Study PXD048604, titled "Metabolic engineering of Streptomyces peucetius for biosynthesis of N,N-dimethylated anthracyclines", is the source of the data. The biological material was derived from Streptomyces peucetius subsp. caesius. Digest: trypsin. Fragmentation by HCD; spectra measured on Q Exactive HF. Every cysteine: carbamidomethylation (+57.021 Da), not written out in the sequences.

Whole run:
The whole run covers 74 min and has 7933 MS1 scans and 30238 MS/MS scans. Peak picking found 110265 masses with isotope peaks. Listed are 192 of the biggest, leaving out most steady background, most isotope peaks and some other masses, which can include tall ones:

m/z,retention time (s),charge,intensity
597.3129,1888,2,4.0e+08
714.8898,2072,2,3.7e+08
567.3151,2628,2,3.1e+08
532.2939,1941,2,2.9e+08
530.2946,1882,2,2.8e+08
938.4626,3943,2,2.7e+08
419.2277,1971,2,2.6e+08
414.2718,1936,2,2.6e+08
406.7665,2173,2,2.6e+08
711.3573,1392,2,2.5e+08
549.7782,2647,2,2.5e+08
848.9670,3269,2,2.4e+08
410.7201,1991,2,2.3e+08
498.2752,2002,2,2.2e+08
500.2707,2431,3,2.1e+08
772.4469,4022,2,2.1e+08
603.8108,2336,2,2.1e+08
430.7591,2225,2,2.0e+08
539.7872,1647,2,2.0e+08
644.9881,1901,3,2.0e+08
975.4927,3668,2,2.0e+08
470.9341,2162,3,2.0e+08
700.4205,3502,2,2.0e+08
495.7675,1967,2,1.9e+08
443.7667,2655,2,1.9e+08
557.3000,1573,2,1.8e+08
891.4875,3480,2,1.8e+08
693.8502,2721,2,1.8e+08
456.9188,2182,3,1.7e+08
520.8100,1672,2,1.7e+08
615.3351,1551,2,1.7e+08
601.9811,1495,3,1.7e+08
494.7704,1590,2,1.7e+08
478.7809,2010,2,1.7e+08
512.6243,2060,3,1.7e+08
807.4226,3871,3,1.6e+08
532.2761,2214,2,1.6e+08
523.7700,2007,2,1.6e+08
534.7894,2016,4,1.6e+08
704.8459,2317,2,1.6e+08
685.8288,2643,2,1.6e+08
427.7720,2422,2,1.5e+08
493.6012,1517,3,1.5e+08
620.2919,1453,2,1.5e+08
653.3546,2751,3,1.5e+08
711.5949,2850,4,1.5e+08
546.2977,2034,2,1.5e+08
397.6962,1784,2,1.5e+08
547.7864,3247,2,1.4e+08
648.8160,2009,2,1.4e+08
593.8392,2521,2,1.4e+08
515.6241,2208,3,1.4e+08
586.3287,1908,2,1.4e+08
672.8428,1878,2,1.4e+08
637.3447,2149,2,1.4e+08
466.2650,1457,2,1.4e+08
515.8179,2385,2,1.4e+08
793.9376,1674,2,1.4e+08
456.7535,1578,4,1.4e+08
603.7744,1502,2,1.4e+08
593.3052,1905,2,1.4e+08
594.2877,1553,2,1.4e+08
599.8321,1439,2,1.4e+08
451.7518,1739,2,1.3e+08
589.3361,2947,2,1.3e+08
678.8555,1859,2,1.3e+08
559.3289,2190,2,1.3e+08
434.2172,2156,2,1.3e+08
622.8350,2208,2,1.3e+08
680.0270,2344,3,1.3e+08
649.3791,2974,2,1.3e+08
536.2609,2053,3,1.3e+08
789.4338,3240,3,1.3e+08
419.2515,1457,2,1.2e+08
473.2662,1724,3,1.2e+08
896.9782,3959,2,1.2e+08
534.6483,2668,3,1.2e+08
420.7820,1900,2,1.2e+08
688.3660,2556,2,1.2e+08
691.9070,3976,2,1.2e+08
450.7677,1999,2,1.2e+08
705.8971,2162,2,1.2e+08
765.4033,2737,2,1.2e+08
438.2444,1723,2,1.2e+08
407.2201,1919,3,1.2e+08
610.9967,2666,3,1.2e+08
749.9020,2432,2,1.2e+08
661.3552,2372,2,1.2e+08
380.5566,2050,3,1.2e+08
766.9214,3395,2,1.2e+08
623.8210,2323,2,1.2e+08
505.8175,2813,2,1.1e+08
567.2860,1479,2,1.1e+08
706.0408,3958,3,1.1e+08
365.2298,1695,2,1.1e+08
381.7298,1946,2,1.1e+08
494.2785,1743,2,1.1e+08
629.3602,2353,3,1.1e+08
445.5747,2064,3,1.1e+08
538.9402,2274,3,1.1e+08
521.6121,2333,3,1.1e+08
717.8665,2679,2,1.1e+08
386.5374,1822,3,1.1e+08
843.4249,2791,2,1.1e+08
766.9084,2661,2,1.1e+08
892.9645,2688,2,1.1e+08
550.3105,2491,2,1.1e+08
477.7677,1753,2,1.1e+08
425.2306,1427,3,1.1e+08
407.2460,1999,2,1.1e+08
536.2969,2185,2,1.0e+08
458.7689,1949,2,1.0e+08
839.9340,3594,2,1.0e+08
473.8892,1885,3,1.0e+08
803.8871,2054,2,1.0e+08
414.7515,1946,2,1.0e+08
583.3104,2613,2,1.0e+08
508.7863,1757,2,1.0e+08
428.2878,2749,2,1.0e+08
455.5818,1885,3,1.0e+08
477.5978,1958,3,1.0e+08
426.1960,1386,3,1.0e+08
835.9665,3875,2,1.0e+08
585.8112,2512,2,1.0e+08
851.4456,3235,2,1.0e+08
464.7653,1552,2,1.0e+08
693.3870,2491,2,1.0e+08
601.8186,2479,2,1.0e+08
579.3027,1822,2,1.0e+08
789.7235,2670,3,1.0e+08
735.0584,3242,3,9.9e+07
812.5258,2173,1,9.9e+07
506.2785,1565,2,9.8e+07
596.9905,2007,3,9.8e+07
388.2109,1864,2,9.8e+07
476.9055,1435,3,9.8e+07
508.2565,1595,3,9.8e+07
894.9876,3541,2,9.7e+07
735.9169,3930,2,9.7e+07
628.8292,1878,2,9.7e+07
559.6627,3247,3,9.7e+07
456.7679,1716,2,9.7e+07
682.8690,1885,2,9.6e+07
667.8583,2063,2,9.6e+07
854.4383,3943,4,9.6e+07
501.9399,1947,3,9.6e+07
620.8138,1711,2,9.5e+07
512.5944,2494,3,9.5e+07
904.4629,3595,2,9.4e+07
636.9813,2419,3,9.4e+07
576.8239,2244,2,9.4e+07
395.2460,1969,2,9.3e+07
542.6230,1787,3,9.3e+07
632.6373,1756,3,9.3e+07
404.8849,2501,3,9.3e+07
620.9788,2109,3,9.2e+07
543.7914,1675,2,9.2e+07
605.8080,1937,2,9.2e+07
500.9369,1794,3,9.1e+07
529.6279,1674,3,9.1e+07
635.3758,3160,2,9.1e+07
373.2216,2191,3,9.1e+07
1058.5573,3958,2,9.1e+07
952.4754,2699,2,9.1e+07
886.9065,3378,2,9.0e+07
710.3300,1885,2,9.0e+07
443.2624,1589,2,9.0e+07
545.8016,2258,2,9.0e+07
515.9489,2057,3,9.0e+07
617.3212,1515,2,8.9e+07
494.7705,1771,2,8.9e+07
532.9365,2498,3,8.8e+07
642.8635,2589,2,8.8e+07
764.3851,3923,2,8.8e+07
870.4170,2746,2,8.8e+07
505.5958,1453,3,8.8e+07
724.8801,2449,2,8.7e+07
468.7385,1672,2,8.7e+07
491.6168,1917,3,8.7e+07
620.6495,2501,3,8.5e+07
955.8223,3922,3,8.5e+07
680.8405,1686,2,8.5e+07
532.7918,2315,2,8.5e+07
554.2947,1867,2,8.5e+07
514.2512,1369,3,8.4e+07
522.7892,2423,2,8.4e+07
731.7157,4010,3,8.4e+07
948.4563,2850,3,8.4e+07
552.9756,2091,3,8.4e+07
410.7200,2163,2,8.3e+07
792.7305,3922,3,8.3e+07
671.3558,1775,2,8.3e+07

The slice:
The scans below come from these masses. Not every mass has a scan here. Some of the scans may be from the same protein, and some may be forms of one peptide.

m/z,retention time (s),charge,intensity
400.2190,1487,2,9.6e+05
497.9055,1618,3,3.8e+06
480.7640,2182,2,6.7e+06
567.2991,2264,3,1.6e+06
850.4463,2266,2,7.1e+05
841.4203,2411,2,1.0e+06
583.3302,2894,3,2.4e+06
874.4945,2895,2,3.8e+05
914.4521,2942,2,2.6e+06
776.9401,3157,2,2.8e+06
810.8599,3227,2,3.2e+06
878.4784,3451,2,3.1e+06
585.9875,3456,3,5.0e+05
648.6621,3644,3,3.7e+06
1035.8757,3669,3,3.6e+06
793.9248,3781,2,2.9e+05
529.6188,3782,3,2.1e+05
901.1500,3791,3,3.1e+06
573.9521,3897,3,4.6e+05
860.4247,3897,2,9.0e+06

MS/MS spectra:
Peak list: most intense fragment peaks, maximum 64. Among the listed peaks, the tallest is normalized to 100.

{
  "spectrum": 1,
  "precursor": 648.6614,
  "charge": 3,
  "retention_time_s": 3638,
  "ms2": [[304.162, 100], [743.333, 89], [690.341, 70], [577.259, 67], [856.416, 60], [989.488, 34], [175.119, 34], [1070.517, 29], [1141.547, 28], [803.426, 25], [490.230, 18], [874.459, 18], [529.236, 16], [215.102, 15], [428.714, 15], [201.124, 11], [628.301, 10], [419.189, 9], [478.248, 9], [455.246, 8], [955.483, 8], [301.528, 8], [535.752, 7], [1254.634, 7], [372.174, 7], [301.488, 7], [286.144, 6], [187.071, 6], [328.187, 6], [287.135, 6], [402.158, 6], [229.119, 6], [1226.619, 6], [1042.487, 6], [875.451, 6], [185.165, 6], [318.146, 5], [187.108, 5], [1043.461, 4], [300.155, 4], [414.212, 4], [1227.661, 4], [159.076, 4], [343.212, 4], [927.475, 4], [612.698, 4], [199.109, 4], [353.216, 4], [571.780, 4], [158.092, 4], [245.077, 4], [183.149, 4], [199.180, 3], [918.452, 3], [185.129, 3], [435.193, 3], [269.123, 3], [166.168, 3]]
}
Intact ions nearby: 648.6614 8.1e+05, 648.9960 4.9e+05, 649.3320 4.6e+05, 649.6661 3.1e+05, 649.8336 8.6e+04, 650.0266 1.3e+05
What each peak is: 158.092 y1-NH3 | 159.076 int SA | 175.119 y1 | 185.129 int AL | 187.071 int GE | 187.108 int DV-CO | 201.124 int LS | 215.102 int DV | 229.119 int DL | 245.077 int ED | 287.135 y2-NH3 | 300.155 int DAL | 304.162 y2 | 328.187 int VDL | 372.174 b7++ | 402.158 y3-NH3 | 414.212 b4 | 419.189 y3 | 428.714 b8++ | 478.248 b9++ | 490.230 y4 | 529.236 b5 | 535.752 b10++ | 577.259 y5 | 628.301 b6 | 690.341 y6 | 743.333 b7 | 803.426 y7 | 856.416 b8 | 874.459 y8 | 955.483 b9 | 989.488 y9 | 1070.517 b10 | 1141.547 b11 | 1254.634 b12
Possible identities:
  ARGEDVDLVDALLSADER: high, 99%

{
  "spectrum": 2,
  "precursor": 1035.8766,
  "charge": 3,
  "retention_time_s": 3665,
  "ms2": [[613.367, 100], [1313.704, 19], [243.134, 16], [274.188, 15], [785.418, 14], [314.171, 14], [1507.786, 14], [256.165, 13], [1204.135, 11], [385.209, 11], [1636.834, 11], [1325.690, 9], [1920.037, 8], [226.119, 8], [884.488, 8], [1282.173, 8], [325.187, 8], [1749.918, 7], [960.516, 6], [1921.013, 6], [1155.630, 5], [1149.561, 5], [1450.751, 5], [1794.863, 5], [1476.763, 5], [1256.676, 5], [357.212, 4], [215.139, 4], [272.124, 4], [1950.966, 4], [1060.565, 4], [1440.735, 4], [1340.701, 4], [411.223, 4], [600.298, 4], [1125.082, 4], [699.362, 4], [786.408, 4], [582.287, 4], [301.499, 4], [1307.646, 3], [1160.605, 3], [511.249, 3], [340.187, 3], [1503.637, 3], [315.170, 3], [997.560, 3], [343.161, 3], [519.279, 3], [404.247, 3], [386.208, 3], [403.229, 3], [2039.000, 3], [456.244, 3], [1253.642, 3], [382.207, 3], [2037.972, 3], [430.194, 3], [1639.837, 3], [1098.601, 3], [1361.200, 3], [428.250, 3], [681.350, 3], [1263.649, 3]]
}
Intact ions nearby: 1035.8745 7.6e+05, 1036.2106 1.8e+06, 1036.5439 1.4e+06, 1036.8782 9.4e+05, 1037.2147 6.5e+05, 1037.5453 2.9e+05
What each peak is: 215.139 int TL | 243.134 int LE | 256.165 b3 | 272.124 int VGD | 274.188 y2 | 314.171 int ALE | 340.187 int PIE | 357.212 a4 | 385.209 b4 | 386.208 y3-NH3 | 403.229 y3 | 428.250 a5 | 456.244 b5 | 582.287 b7-H2O | 600.298 b7 | 613.367 y5 | 681.350 b8-H2O | 699.362 b8 | 785.418 y7 | 786.408 b9 | 884.488 y8 | 960.516 y19++ | 997.560 y9 | 1060.565 y21++ | 1098.601 y10 | 1125.082 y22++ | 1155.630 y11 | 1160.605 y23++ | 1204.135 y24++ | 1253.642 y25++ | 1256.676 y12 | 1282.173 y26++ | 1313.704 y13 | 1325.690 y27++ | 1361.200 y28++ | 1450.751 y14 | 1507.786 y15 | 1636.834 y16 | 1749.918 y17 | 1920.037 y19 | 1950.966 b21
Possible identities:
  AALEASGVSAESIGLLEGHGTGTLVGDPIEVR: high, 99%

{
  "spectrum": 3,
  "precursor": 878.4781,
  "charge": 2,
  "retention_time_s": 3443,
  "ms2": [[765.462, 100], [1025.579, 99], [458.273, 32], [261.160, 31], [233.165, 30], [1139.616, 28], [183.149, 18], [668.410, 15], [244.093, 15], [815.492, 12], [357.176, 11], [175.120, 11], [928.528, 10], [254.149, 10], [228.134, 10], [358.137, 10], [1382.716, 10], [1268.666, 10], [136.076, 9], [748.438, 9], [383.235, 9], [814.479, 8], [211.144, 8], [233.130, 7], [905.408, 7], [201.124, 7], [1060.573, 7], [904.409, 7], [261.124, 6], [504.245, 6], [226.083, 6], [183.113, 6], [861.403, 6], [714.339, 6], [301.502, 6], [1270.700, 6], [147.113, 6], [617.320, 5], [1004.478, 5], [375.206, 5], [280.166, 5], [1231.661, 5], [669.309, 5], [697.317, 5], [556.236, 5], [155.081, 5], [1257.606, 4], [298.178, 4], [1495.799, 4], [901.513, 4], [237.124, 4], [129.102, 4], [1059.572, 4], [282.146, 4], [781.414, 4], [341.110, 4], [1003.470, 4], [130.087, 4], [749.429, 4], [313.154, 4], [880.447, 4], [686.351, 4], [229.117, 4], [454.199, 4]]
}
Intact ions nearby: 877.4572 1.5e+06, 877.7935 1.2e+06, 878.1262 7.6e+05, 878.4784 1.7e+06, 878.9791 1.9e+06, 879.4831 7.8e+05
What each peak is: 136.076 imm(Y) | 175.120 y1 | 183.149 int PL-CO | 211.144 int PL | 226.083 int NE-H2O | 228.134 int LN | 233.130 int PY-CO | 233.165 a2 | 244.093 int NE | 261.124 int PY | 261.160 b2 | 280.166 int LPS-H2O | 298.178 int LPS | 357.176 int LNE | 358.137 int NEN | 375.206 int FLN | 383.235 y7++ | 458.273 y4 | 504.245 int FLNE | 668.410 y6 | 748.438 y7-NH3 | 765.462 y7 | 928.528 y8 | 1025.579 y9 | 1139.616 y10 | 1268.666 y11 | 1382.716 y12 | 1495.799 y13
Possible identities:
  LFLNENPYPPLPSVR: high, 99%

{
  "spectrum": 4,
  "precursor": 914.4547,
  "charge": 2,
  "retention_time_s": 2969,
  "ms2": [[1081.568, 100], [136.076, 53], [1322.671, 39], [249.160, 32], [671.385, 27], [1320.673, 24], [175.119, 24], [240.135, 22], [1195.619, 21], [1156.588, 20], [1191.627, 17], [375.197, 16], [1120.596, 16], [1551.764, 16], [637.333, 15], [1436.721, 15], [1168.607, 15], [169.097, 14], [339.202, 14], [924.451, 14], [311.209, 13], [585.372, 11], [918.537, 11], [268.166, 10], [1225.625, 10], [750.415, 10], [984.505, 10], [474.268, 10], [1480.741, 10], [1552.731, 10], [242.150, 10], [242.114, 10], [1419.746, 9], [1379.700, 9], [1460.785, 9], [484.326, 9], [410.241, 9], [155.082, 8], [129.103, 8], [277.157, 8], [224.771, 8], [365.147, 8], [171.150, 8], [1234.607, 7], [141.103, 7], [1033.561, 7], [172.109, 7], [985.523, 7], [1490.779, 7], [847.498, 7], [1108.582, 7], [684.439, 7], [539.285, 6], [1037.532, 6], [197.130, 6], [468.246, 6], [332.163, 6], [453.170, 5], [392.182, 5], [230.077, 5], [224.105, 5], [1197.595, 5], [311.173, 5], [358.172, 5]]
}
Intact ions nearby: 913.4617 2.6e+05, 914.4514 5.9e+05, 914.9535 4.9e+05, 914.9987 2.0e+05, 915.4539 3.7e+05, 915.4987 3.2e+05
What each peak is: 136.076 imm(Y) | 141.103 int PA-CO | 155.082 int GP | 169.097 int PA | 175.119 y1 | 224.105 int PGS-H2O | 230.077 int N[+0.9840]GG | 242.114 int PGS | 249.160 a2 | 277.157 b2 | 332.163 int PAY | 358.172 y3-NH3 | 375.197 y3 | 392.182 b3 | 474.268 y4 | 539.285 int YLYV | 637.333 y5 | 750.415 y6 | 984.505 y8 | 1081.568 y9 | 1168.607 y10 | 1225.625 y11 | 1322.671 y12 | 1379.700 y13 | 1436.721 y14 | 1551.764 y15
Possible identities:
  YLN[+0.9840]GGPGSPAYLYVAER: fairly high, 90%
From: Kynureninase (kynU, A0ABY6I9D9)

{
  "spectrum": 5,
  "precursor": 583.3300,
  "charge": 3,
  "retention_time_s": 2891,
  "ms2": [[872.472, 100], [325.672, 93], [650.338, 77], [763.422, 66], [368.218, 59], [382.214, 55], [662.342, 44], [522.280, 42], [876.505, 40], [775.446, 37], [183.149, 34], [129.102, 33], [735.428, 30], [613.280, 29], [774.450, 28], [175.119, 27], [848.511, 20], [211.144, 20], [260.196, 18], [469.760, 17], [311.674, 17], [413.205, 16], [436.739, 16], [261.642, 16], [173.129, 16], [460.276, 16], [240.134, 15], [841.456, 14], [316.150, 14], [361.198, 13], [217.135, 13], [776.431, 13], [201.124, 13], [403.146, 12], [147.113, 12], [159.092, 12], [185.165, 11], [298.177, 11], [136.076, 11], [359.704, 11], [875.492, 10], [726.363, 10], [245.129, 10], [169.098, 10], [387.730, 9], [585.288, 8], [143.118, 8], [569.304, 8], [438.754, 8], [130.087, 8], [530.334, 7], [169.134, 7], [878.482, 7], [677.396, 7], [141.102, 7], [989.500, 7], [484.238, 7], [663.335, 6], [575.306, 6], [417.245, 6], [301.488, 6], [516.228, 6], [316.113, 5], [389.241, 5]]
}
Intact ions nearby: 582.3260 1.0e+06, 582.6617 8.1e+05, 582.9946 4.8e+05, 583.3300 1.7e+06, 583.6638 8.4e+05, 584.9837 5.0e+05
What each peak is: 129.102 y1-H2O | 130.087 y1-NH3 | 147.113 y1 | 173.129 int LS-CO | 183.149 int LP-CO | 201.124 int LS | 211.144 int LP | 260.196 y2 | 261.642 b4++ | 298.177 int PLS | 316.113 int DAE | 316.150 int LSD | 325.672 b5++ | 382.214 b6++ | 389.241 y3 | 403.146 int SDAE | 413.205 int PLSD | 436.739 y8++ | 438.754 b7++ | 460.276 y4 | 484.238 int PLSDA | 522.280 b4 | 575.306 y5 | 613.280 int PLSDAE | 650.338 b5 | 662.342 y6 | 735.428 a6 | 763.422 b6 | 848.511 a7 | 872.472 y8 | 876.505 b7
Possible identities:
  HRLDQLLPLSDAEIK: high, 99%
Probably co-isolated: EKGVTGQAVTPFLLER, charge 3, m/z 582.33; its peaks: 175.119 y1 | 417.245 y3 | 530.334 y4 | 677.396 y5 | 774.450 y6

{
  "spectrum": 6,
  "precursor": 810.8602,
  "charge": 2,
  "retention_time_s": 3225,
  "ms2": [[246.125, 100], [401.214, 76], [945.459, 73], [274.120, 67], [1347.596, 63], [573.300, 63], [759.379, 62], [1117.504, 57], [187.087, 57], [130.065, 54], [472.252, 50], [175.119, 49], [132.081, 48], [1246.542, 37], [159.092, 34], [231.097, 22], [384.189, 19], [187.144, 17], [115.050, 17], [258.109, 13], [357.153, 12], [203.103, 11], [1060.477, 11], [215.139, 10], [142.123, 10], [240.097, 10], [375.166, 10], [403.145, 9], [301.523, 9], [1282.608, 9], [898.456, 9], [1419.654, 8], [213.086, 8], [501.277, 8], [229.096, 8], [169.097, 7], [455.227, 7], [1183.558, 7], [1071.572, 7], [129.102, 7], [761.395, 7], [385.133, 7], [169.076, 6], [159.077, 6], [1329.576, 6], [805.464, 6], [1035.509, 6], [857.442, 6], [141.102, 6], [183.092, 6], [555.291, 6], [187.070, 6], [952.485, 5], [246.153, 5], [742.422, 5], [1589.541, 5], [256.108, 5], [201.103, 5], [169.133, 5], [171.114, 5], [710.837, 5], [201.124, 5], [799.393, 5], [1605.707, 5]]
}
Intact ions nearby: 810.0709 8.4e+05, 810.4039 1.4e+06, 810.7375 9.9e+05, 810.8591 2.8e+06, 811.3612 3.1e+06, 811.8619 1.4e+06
What each peak is: 141.102 int AP-CO | 159.077 int EG-CO | 159.092 imm(W) | 169.097 int AP | 175.119 y1 | 187.070 int EG | 203.103 int TE-CO | 213.086 int TE-H2O | 231.097 int TE | 246.125 a2 | 256.108 b2-H2O | 274.120 b2 | 357.153 b3-H2O | 375.166 b3 | 384.189 y3-NH3 | 401.214 y3 | 403.145 int TEGD | 455.227 y4-NH3 | 472.252 y4 | 555.291 y5-H2O | 573.300 y5 | 759.379 y6 | 945.459 y7 | 1060.477 y8 | 1117.504 y9 | 1246.542 y10 | 1329.576 y11-H2O | 1347.596 y11
Possible identities:
  SWTEGDWWTAPER: high, 99%
From: Kynureninase (kynU, A0ABY6I9D9)
Probably co-isolated: DDIRDALVHPGGLTLDQLPAGTR, charge 3, m/z 810.77; its peaks: 501.277 y5 | 742.422 y7 | 799.393 b7 | 857.442 y8 | 1071.572 y10

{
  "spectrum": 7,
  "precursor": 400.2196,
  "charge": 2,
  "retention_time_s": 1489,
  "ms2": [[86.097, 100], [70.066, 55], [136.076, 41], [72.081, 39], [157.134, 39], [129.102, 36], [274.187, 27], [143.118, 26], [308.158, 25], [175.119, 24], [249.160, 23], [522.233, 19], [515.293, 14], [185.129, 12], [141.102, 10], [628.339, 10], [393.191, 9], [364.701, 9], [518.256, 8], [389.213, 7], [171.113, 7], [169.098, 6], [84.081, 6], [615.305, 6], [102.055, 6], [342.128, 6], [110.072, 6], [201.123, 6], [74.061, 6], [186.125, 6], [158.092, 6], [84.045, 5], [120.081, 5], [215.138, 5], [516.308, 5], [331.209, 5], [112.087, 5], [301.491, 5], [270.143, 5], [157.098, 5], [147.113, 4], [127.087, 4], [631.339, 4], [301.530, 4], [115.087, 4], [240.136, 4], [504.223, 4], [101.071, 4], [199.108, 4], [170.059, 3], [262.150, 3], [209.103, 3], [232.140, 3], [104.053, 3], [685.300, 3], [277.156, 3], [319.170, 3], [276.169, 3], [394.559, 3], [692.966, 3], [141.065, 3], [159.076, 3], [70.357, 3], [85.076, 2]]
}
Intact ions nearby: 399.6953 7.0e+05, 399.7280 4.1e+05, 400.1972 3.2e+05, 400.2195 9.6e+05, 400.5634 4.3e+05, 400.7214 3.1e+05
What each peak is: 70.066 imm(P) | 72.081 imm(V) | 84.045 imm(E-H2O) | 86.097 imm(L/I) | 102.055 imm(E) | 112.087 imm(R-NH3) | 157.134 a2 | 158.092 y1-NH3 | 175.119 y1 | 185.129 b2 | 274.187 y2 | 308.158 y5++ | 342.128 int PED | 364.701 y6++ | 389.213 y3 | 518.256 y4 | 615.305 y5
Possible identities:
  ALPEDVR: high, 99%

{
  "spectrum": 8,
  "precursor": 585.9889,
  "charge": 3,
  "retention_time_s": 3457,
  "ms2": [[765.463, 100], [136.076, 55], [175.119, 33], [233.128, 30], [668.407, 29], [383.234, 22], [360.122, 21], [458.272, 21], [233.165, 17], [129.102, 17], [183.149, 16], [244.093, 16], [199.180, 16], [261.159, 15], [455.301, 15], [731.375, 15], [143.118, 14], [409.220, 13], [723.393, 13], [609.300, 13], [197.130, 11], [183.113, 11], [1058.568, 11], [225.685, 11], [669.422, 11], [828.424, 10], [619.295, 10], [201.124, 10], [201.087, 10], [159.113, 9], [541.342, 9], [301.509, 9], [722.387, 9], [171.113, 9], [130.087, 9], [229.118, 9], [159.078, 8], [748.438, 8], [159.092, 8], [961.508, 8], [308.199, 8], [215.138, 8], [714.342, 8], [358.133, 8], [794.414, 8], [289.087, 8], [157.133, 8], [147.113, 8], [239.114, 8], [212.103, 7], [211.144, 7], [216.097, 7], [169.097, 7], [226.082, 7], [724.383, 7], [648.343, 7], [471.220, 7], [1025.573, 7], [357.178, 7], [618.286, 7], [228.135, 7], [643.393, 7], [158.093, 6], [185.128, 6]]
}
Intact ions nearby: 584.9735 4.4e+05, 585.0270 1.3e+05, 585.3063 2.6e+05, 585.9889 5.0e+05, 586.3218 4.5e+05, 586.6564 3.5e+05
The same neutral mass as scan 3, at another charge and at about the same time. The peaks in common include that scan's b2, y1, y4, y6, y7, y7++ and y9.
What each peak is: 136.076 imm(Y) | 158.093 y1-NH3 | 175.119 y1 | 183.149 int PL-CO | 211.144 int PL | 212.103 int NP | 216.097 int NE-CO | 226.082 int NE-H2O | 228.135 int LN | 233.165 a2 | 244.093 int NE | 261.159 b2 | 308.199 int PPL | 357.178 int LNE | 358.133 int NEN | 383.234 y7++ | 458.272 y4 | 471.220 int LNEN | 668.407 y6 | 714.342 b6-NH3 | 731.375 b6 | 748.438 y7-NH3 | 765.463 y7 | 828.424 b7 | 1025.573 y9
Possible identities:
  LFLNENPYPPLPSVR: high, 99%

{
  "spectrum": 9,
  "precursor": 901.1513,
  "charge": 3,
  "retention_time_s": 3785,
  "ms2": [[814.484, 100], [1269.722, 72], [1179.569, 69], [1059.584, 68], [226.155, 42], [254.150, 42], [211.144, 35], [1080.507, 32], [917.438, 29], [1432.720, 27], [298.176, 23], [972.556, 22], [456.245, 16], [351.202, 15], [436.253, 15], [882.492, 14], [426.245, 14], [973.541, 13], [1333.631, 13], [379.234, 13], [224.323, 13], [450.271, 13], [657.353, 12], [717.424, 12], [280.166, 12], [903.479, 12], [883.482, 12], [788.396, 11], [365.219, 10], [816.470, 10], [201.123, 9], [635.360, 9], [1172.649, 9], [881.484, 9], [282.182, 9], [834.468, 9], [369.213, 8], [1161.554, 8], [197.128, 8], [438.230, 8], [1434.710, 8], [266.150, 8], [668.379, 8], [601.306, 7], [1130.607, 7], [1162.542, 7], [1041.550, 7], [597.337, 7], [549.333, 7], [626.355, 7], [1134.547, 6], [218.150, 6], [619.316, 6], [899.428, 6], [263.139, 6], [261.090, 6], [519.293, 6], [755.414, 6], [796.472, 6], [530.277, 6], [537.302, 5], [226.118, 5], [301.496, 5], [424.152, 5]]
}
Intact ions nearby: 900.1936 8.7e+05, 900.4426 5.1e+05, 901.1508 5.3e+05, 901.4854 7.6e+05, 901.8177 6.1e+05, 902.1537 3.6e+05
What each peak is: 197.128 int VP | 201.123 y2-NH3 | 211.144 int PI | 218.150 y2 | 254.150 int VPG | 261.090 int ME | 263.139 int YV | 266.150 int PPA | 280.166 int PIS-H2O | 282.182 int PAI | 298.176 int PIS | 351.202 int PGVP | 365.219 y3 | 369.213 int PISA | 379.234 int PPAI | 424.152 int MEY | 436.253 y4 | 450.271 int PPAIA | 456.245 int PISAS | 549.333 y5 | 597.337 int PPAIAF | 626.355 y13-H2O++ | 635.360 y13++ | 657.353 b6 | 717.424 y7 | 788.396 b7 | 814.484 y8 | 899.428 b8-H2O | 917.438 b8 | 972.556 y10 | 1041.550 b20++ | 1059.584 y11 | 1080.507 b9 | 1161.554 b10-H2O | 1162.542 b10-NH3 | 1172.649 y12 | 1179.569 b10 | 1269.722 y13 | 1333.631 b12 | 1432.720 b13
Possible identities:
  KANETIMEYVPGVPISASPPAIAFAK: high, 99%

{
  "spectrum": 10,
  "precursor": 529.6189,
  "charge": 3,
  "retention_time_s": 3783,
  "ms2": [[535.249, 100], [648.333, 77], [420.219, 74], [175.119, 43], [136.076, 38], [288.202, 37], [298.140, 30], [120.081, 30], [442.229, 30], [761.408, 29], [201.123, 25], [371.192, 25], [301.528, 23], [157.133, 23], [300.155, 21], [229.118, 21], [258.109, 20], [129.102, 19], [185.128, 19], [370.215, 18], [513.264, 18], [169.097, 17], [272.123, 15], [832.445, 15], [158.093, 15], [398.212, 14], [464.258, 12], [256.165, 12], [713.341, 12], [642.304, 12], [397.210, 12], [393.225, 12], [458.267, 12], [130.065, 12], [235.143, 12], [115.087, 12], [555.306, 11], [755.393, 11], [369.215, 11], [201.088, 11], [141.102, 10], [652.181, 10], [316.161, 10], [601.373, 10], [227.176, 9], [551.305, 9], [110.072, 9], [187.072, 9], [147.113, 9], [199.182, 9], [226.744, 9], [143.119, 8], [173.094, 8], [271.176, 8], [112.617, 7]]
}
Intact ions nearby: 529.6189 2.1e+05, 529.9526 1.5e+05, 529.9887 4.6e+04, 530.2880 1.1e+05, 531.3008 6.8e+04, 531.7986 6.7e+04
What each peak is: 157.133 int AL-CO | 158.093 y1-NH3 | 175.119 y1 | 185.128 int AL | 187.072 int DA | 201.088 int AE | 201.123 a2 | 227.176 int LL | 229.118 b2 | 256.165 int AAL | 258.109 int DAA | 272.123 int AAE | 300.155 b3 | 316.161 y3-NH3 | 371.192 b4 | 420.219 y4 | 535.249 y5 | 555.306 b6 | 648.333 y6 | 755.393 b8 | 761.408 y7 | 832.445 y8
Possible identities:
  IDAALAAEALLDSTGR: high, 99%

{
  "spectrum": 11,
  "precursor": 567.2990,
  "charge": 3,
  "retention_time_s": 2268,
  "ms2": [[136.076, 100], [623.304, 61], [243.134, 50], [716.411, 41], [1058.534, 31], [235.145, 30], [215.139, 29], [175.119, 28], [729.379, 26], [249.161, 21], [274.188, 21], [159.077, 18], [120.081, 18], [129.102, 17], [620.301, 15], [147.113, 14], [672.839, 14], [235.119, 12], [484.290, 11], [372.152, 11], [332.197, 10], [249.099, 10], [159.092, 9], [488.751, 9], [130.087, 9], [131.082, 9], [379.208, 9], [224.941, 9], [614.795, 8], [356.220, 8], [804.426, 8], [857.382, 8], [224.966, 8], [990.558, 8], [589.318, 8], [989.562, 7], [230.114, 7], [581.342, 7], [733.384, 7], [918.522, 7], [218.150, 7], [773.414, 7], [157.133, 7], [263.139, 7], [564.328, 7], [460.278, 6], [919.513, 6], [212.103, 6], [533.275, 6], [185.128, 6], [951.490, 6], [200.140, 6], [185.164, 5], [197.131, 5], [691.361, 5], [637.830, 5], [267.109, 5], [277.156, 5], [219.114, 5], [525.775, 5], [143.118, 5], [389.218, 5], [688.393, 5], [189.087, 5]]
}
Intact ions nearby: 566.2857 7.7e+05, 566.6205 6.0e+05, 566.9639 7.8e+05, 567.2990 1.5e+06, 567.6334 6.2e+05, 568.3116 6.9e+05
What each peak is: 175.119 y1 | 215.139 a2 | 243.134 b2 | 356.220 b3 | 488.751 y9++ | 614.795 y12-NH3++ | 623.304 y12++ | 672.839 y13++ | 691.361 y7 | 729.379 y14++
Possible identities:
  LEIVPGDREMTAAAAR: fairly high, 90%

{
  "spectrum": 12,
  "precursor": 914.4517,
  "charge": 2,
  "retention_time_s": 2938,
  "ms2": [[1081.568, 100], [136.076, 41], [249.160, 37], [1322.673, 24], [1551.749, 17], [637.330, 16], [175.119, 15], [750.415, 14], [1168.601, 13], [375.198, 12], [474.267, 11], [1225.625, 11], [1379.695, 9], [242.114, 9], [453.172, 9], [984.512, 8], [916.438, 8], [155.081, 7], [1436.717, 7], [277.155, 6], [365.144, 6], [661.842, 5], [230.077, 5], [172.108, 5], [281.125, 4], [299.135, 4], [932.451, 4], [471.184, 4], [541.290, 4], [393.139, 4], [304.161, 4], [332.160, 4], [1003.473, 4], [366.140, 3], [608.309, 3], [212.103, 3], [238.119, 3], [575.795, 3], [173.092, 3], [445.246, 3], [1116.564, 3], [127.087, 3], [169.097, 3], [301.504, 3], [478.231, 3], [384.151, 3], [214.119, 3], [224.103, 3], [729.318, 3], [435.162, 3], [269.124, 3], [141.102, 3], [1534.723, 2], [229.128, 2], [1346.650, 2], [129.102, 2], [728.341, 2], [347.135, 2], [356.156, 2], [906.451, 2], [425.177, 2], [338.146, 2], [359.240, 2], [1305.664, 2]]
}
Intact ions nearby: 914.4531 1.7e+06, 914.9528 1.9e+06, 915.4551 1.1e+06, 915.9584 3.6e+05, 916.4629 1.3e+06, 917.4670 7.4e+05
Same precursor as scan 4. Recurring here: scan 4's y8, y9, y10, y11, y12, y13, y14 and y15.
What each peak is: 127.087 int GP-CO | 136.076 imm(Y) | 141.102 int PA-CO | 155.081 int GP | 169.097 int PA | 175.119 y1 | 212.103 int GGP | 224.103 int PGS-H2O | 230.077 int N[+0.9840]GG | 242.114 int PGS | 249.160 a2 | 269.124 int GGPG | 277.155 b2 | 299.135 int GPGS | 304.161 y2 | 332.160 int PAY | 375.198 y3 | 445.246 int PAYL | 474.267 y4 | 541.290 y9++ | 575.795 y10-H2O++ | 608.309 int PAYLY | 637.330 y5 | 661.842 y12++ | 729.318 b8-H2O | 750.415 y6 | 984.512 y8 | 1081.568 y9 | 1168.601 y10 | 1225.625 y11 | 1322.673 y12 | 1379.695 y13 | 1436.717 y14 | 1534.723 y15-NH3 | 1551.749 y15
Possible identities:
  YLN[+0.9840]GGPGSPAYLYVAER: high, 99%
From: Kynureninase (kynU, A0ABY6I9D9)

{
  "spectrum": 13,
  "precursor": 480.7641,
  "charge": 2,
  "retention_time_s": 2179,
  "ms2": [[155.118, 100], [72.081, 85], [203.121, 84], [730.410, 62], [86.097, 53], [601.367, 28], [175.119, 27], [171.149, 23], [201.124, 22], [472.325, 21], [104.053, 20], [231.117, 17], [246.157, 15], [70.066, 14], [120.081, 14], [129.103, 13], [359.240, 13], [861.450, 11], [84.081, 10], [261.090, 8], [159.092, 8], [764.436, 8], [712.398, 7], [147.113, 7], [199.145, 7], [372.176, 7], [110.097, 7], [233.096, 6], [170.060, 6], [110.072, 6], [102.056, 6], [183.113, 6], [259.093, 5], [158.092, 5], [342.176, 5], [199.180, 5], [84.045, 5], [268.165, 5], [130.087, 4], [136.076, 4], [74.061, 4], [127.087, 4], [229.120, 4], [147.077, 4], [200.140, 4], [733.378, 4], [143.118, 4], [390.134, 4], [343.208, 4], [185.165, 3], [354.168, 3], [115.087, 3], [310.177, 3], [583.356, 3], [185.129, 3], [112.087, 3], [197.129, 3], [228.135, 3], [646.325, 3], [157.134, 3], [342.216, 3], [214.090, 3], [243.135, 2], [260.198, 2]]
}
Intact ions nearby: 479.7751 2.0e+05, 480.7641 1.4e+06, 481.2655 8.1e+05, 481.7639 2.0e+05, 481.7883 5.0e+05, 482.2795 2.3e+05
What each peak is: 72.081 imm(V) | 84.045 imm(E-H2O) | 86.097 imm(L/I) | 102.056 imm(E) | 104.053 imm(M) | 112.087 imm(R-NH3) | 157.134 int IA-CO | 158.092 y1-NH3 | 175.119 y1 | 185.129 int IA | 203.121 a2 | 231.117 b2 | 233.096 int ME-CO | 243.135 int EL | 246.157 y2 | 259.093 int EE | 261.090 int ME | 342.216 y3-NH3 | 354.168 int EEL-H2O | 359.240 y3 | 372.176 int EEL | 390.134 int MEE | 472.325 y4 | 583.356 y5-H2O | 601.367 y5 | 712.398 y6-H2O | 730.410 y6 | 861.450 y7
Possible identities:
  VMEELIAR: high, 99%
From: Kynureninase (kynU, A0ABY6I9D9)

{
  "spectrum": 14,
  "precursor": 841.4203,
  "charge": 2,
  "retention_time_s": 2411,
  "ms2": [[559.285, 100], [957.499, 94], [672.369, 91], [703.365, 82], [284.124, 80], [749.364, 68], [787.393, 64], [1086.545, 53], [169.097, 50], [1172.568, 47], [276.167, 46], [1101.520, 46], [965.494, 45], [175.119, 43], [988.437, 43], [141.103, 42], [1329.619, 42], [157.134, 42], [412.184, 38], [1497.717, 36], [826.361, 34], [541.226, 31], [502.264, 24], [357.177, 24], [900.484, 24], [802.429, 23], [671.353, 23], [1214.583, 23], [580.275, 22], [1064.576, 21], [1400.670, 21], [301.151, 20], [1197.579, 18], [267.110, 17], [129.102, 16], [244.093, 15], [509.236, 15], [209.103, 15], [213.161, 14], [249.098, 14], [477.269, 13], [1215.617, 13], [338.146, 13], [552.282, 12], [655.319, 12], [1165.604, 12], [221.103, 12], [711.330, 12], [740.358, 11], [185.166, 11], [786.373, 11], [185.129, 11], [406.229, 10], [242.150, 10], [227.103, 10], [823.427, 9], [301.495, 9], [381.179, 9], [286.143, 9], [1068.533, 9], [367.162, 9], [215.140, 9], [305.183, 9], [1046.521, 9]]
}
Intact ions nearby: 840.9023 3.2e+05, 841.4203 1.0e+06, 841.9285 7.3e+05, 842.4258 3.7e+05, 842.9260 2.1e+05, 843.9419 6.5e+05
What each peak is: no assignments
Possible identities: no peptide assigned
Part of the spectrum fits: LEEHALSDDYFVSR, charge 2, m/z 840.90; its peaks: 175.119 y1 | 509.236 b4 | 580.275 b5 | 671.353 y5 | 786.373 y6 | 988.437 y8 | 1101.520 y9

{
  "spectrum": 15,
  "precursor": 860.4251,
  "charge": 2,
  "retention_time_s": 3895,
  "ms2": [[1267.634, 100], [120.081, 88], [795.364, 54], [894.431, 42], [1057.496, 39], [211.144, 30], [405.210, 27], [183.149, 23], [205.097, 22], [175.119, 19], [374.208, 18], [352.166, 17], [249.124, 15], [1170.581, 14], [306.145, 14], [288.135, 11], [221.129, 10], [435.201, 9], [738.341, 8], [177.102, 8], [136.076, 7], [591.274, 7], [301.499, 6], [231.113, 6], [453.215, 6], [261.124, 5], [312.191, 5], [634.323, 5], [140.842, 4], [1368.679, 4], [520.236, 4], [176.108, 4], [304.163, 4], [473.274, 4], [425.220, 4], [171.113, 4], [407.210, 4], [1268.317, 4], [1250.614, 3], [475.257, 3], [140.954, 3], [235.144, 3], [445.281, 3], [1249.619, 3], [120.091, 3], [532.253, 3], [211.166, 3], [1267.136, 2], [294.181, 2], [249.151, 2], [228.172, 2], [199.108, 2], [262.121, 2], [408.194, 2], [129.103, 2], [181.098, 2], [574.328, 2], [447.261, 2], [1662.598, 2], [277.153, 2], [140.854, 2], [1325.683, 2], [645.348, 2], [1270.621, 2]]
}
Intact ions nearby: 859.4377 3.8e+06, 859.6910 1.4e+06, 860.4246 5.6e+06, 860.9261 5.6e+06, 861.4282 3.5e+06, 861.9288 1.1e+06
What each peak is: 120.081 imm(F) | 136.076 imm(Y) | 171.113 int TP-CO | 175.119 y1 | 177.102 a2 | 181.098 int TP-H2O | 183.149 int PL-CO | 199.108 int TP | 205.097 b2 | 211.144 int PL | 221.129 int FT-CO | 231.113 int FT-H2O | 249.124 int FT | 277.153 int LY | 288.135 int GFT-H2O | 294.181 int TPL-H2O | 304.163 y2 | 306.145 int GFT | 312.191 int TPL | 352.166 b3 | 374.208 int PLY | 405.210 y3 | 425.220 a4 | 435.201 b4-H2O | 453.215 b4 | 473.274 int PLYV | 475.257 int TPLY | 520.236 y4 | 532.253 b5-H2O | 591.274 y5 | 634.323 y11++ | 738.341 y6 | 795.364 y7 | 894.431 y8 | 1057.496 y9 | 1170.581 y10 | 1249.619 y11-H2O | 1250.614 y11-NH3 | 1267.634 y11 | 1368.679 y12
Possible identities:
  FGFTPLYVGFADTER: high, 99%
From: Kynureninase (kynU, A0ABY6I9D9)

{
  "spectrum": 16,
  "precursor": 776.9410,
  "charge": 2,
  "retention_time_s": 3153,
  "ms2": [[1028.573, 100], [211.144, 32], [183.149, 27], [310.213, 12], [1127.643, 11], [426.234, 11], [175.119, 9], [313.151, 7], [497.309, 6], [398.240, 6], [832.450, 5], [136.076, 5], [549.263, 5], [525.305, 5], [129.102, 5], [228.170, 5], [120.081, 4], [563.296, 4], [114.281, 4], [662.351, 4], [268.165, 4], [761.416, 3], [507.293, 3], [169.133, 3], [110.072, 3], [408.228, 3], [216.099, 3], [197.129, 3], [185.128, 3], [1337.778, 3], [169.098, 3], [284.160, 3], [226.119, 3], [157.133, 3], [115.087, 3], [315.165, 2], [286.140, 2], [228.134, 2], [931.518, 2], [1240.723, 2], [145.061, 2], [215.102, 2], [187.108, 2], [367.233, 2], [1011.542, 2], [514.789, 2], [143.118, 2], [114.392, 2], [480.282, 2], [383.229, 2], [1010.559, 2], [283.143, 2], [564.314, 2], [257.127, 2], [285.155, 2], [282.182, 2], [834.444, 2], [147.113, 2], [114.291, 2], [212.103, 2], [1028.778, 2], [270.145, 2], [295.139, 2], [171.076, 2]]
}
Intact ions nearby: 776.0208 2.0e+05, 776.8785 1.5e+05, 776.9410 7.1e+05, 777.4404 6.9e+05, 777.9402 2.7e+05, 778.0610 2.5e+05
What each peak is: 145.061 b2 | 169.098 int AP | 169.133 int VP-CO | 175.119 y1 | 183.149 int PI-CO | 197.129 int VP | 211.144 int PI | 216.099 b3 | 226.119 int GAP | 268.165 int PVA | 282.182 int API | 285.155 a4 | 295.139 b4-H2O | 310.213 int PIV | 313.151 b4 | 367.233 int VPVA | 398.240 a5 | 408.228 b5-H2O | 426.234 b5 | 497.309 a6 | 507.293 b6-H2O | 514.789 y10++ | 525.305 b6 | 549.263 y5 | 662.351 y6 | 761.416 y7 | 832.450 y8 | 931.518 y9 | 1010.559 y10-H2O | 1011.542 y10-NH3 | 1028.573 y10 | 1127.643 y11 | 1240.723 y12 | 1337.778 y13
Possible identities:
  SGAPIVPVAVLGSTER: high, 99%
From: 1-acyl-sn-glycerol-3-phosphate acyltransferase (OGH68_07575, A0ABY6IHE2)

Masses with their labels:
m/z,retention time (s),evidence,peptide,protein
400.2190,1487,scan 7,ALPEDVR,-
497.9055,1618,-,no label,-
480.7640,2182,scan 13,VMEELIAR,kynU
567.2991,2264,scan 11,LEIVPGDREMTAAAAR,-
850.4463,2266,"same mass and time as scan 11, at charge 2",LEIVPGDREMTAAAAR,-
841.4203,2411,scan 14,no label,-
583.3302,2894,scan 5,HRLDQLLPLSDAEIK,-
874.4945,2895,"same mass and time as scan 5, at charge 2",HRLDQLLPLSDAEIK,-
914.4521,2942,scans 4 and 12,YLN[+0.9840]GGPGSPAYLYVAER,kynU
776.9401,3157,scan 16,SGAPIVPVAVLGSTER,1-acyl-sn-glycerol-3-phosphate acyltransferase (A0ABY6IHE2)
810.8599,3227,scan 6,SWTEGDWWTAPER,kynU
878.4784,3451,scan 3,LFLNENPYPPLPSVR,-
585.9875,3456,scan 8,LFLNENPYPPLPSVR,-
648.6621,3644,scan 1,ARGEDVDLVDALLSADER,-
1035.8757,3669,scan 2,AALEASGVSAESIGLLEGHGTGTLVGDPIEVR,-
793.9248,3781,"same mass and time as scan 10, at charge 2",IDAALAAEALLDSTGR,-
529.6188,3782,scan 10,IDAALAAEALLDSTGR,-
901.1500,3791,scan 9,KANETIMEYVPGVPISASPPAIAFAK,-
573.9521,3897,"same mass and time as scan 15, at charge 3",FGFTPLYVGFADTER,kynU
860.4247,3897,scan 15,FGFTPLYVGFADTER,kynU

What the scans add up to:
- Scans 4, 6, 12, 13 and 15: 4 peptides of Kynureninase (kynU, A0ABY6I9D9). These scans cover residues 64-76, 224-240, 351-358 and 372-386 of its 395 residues.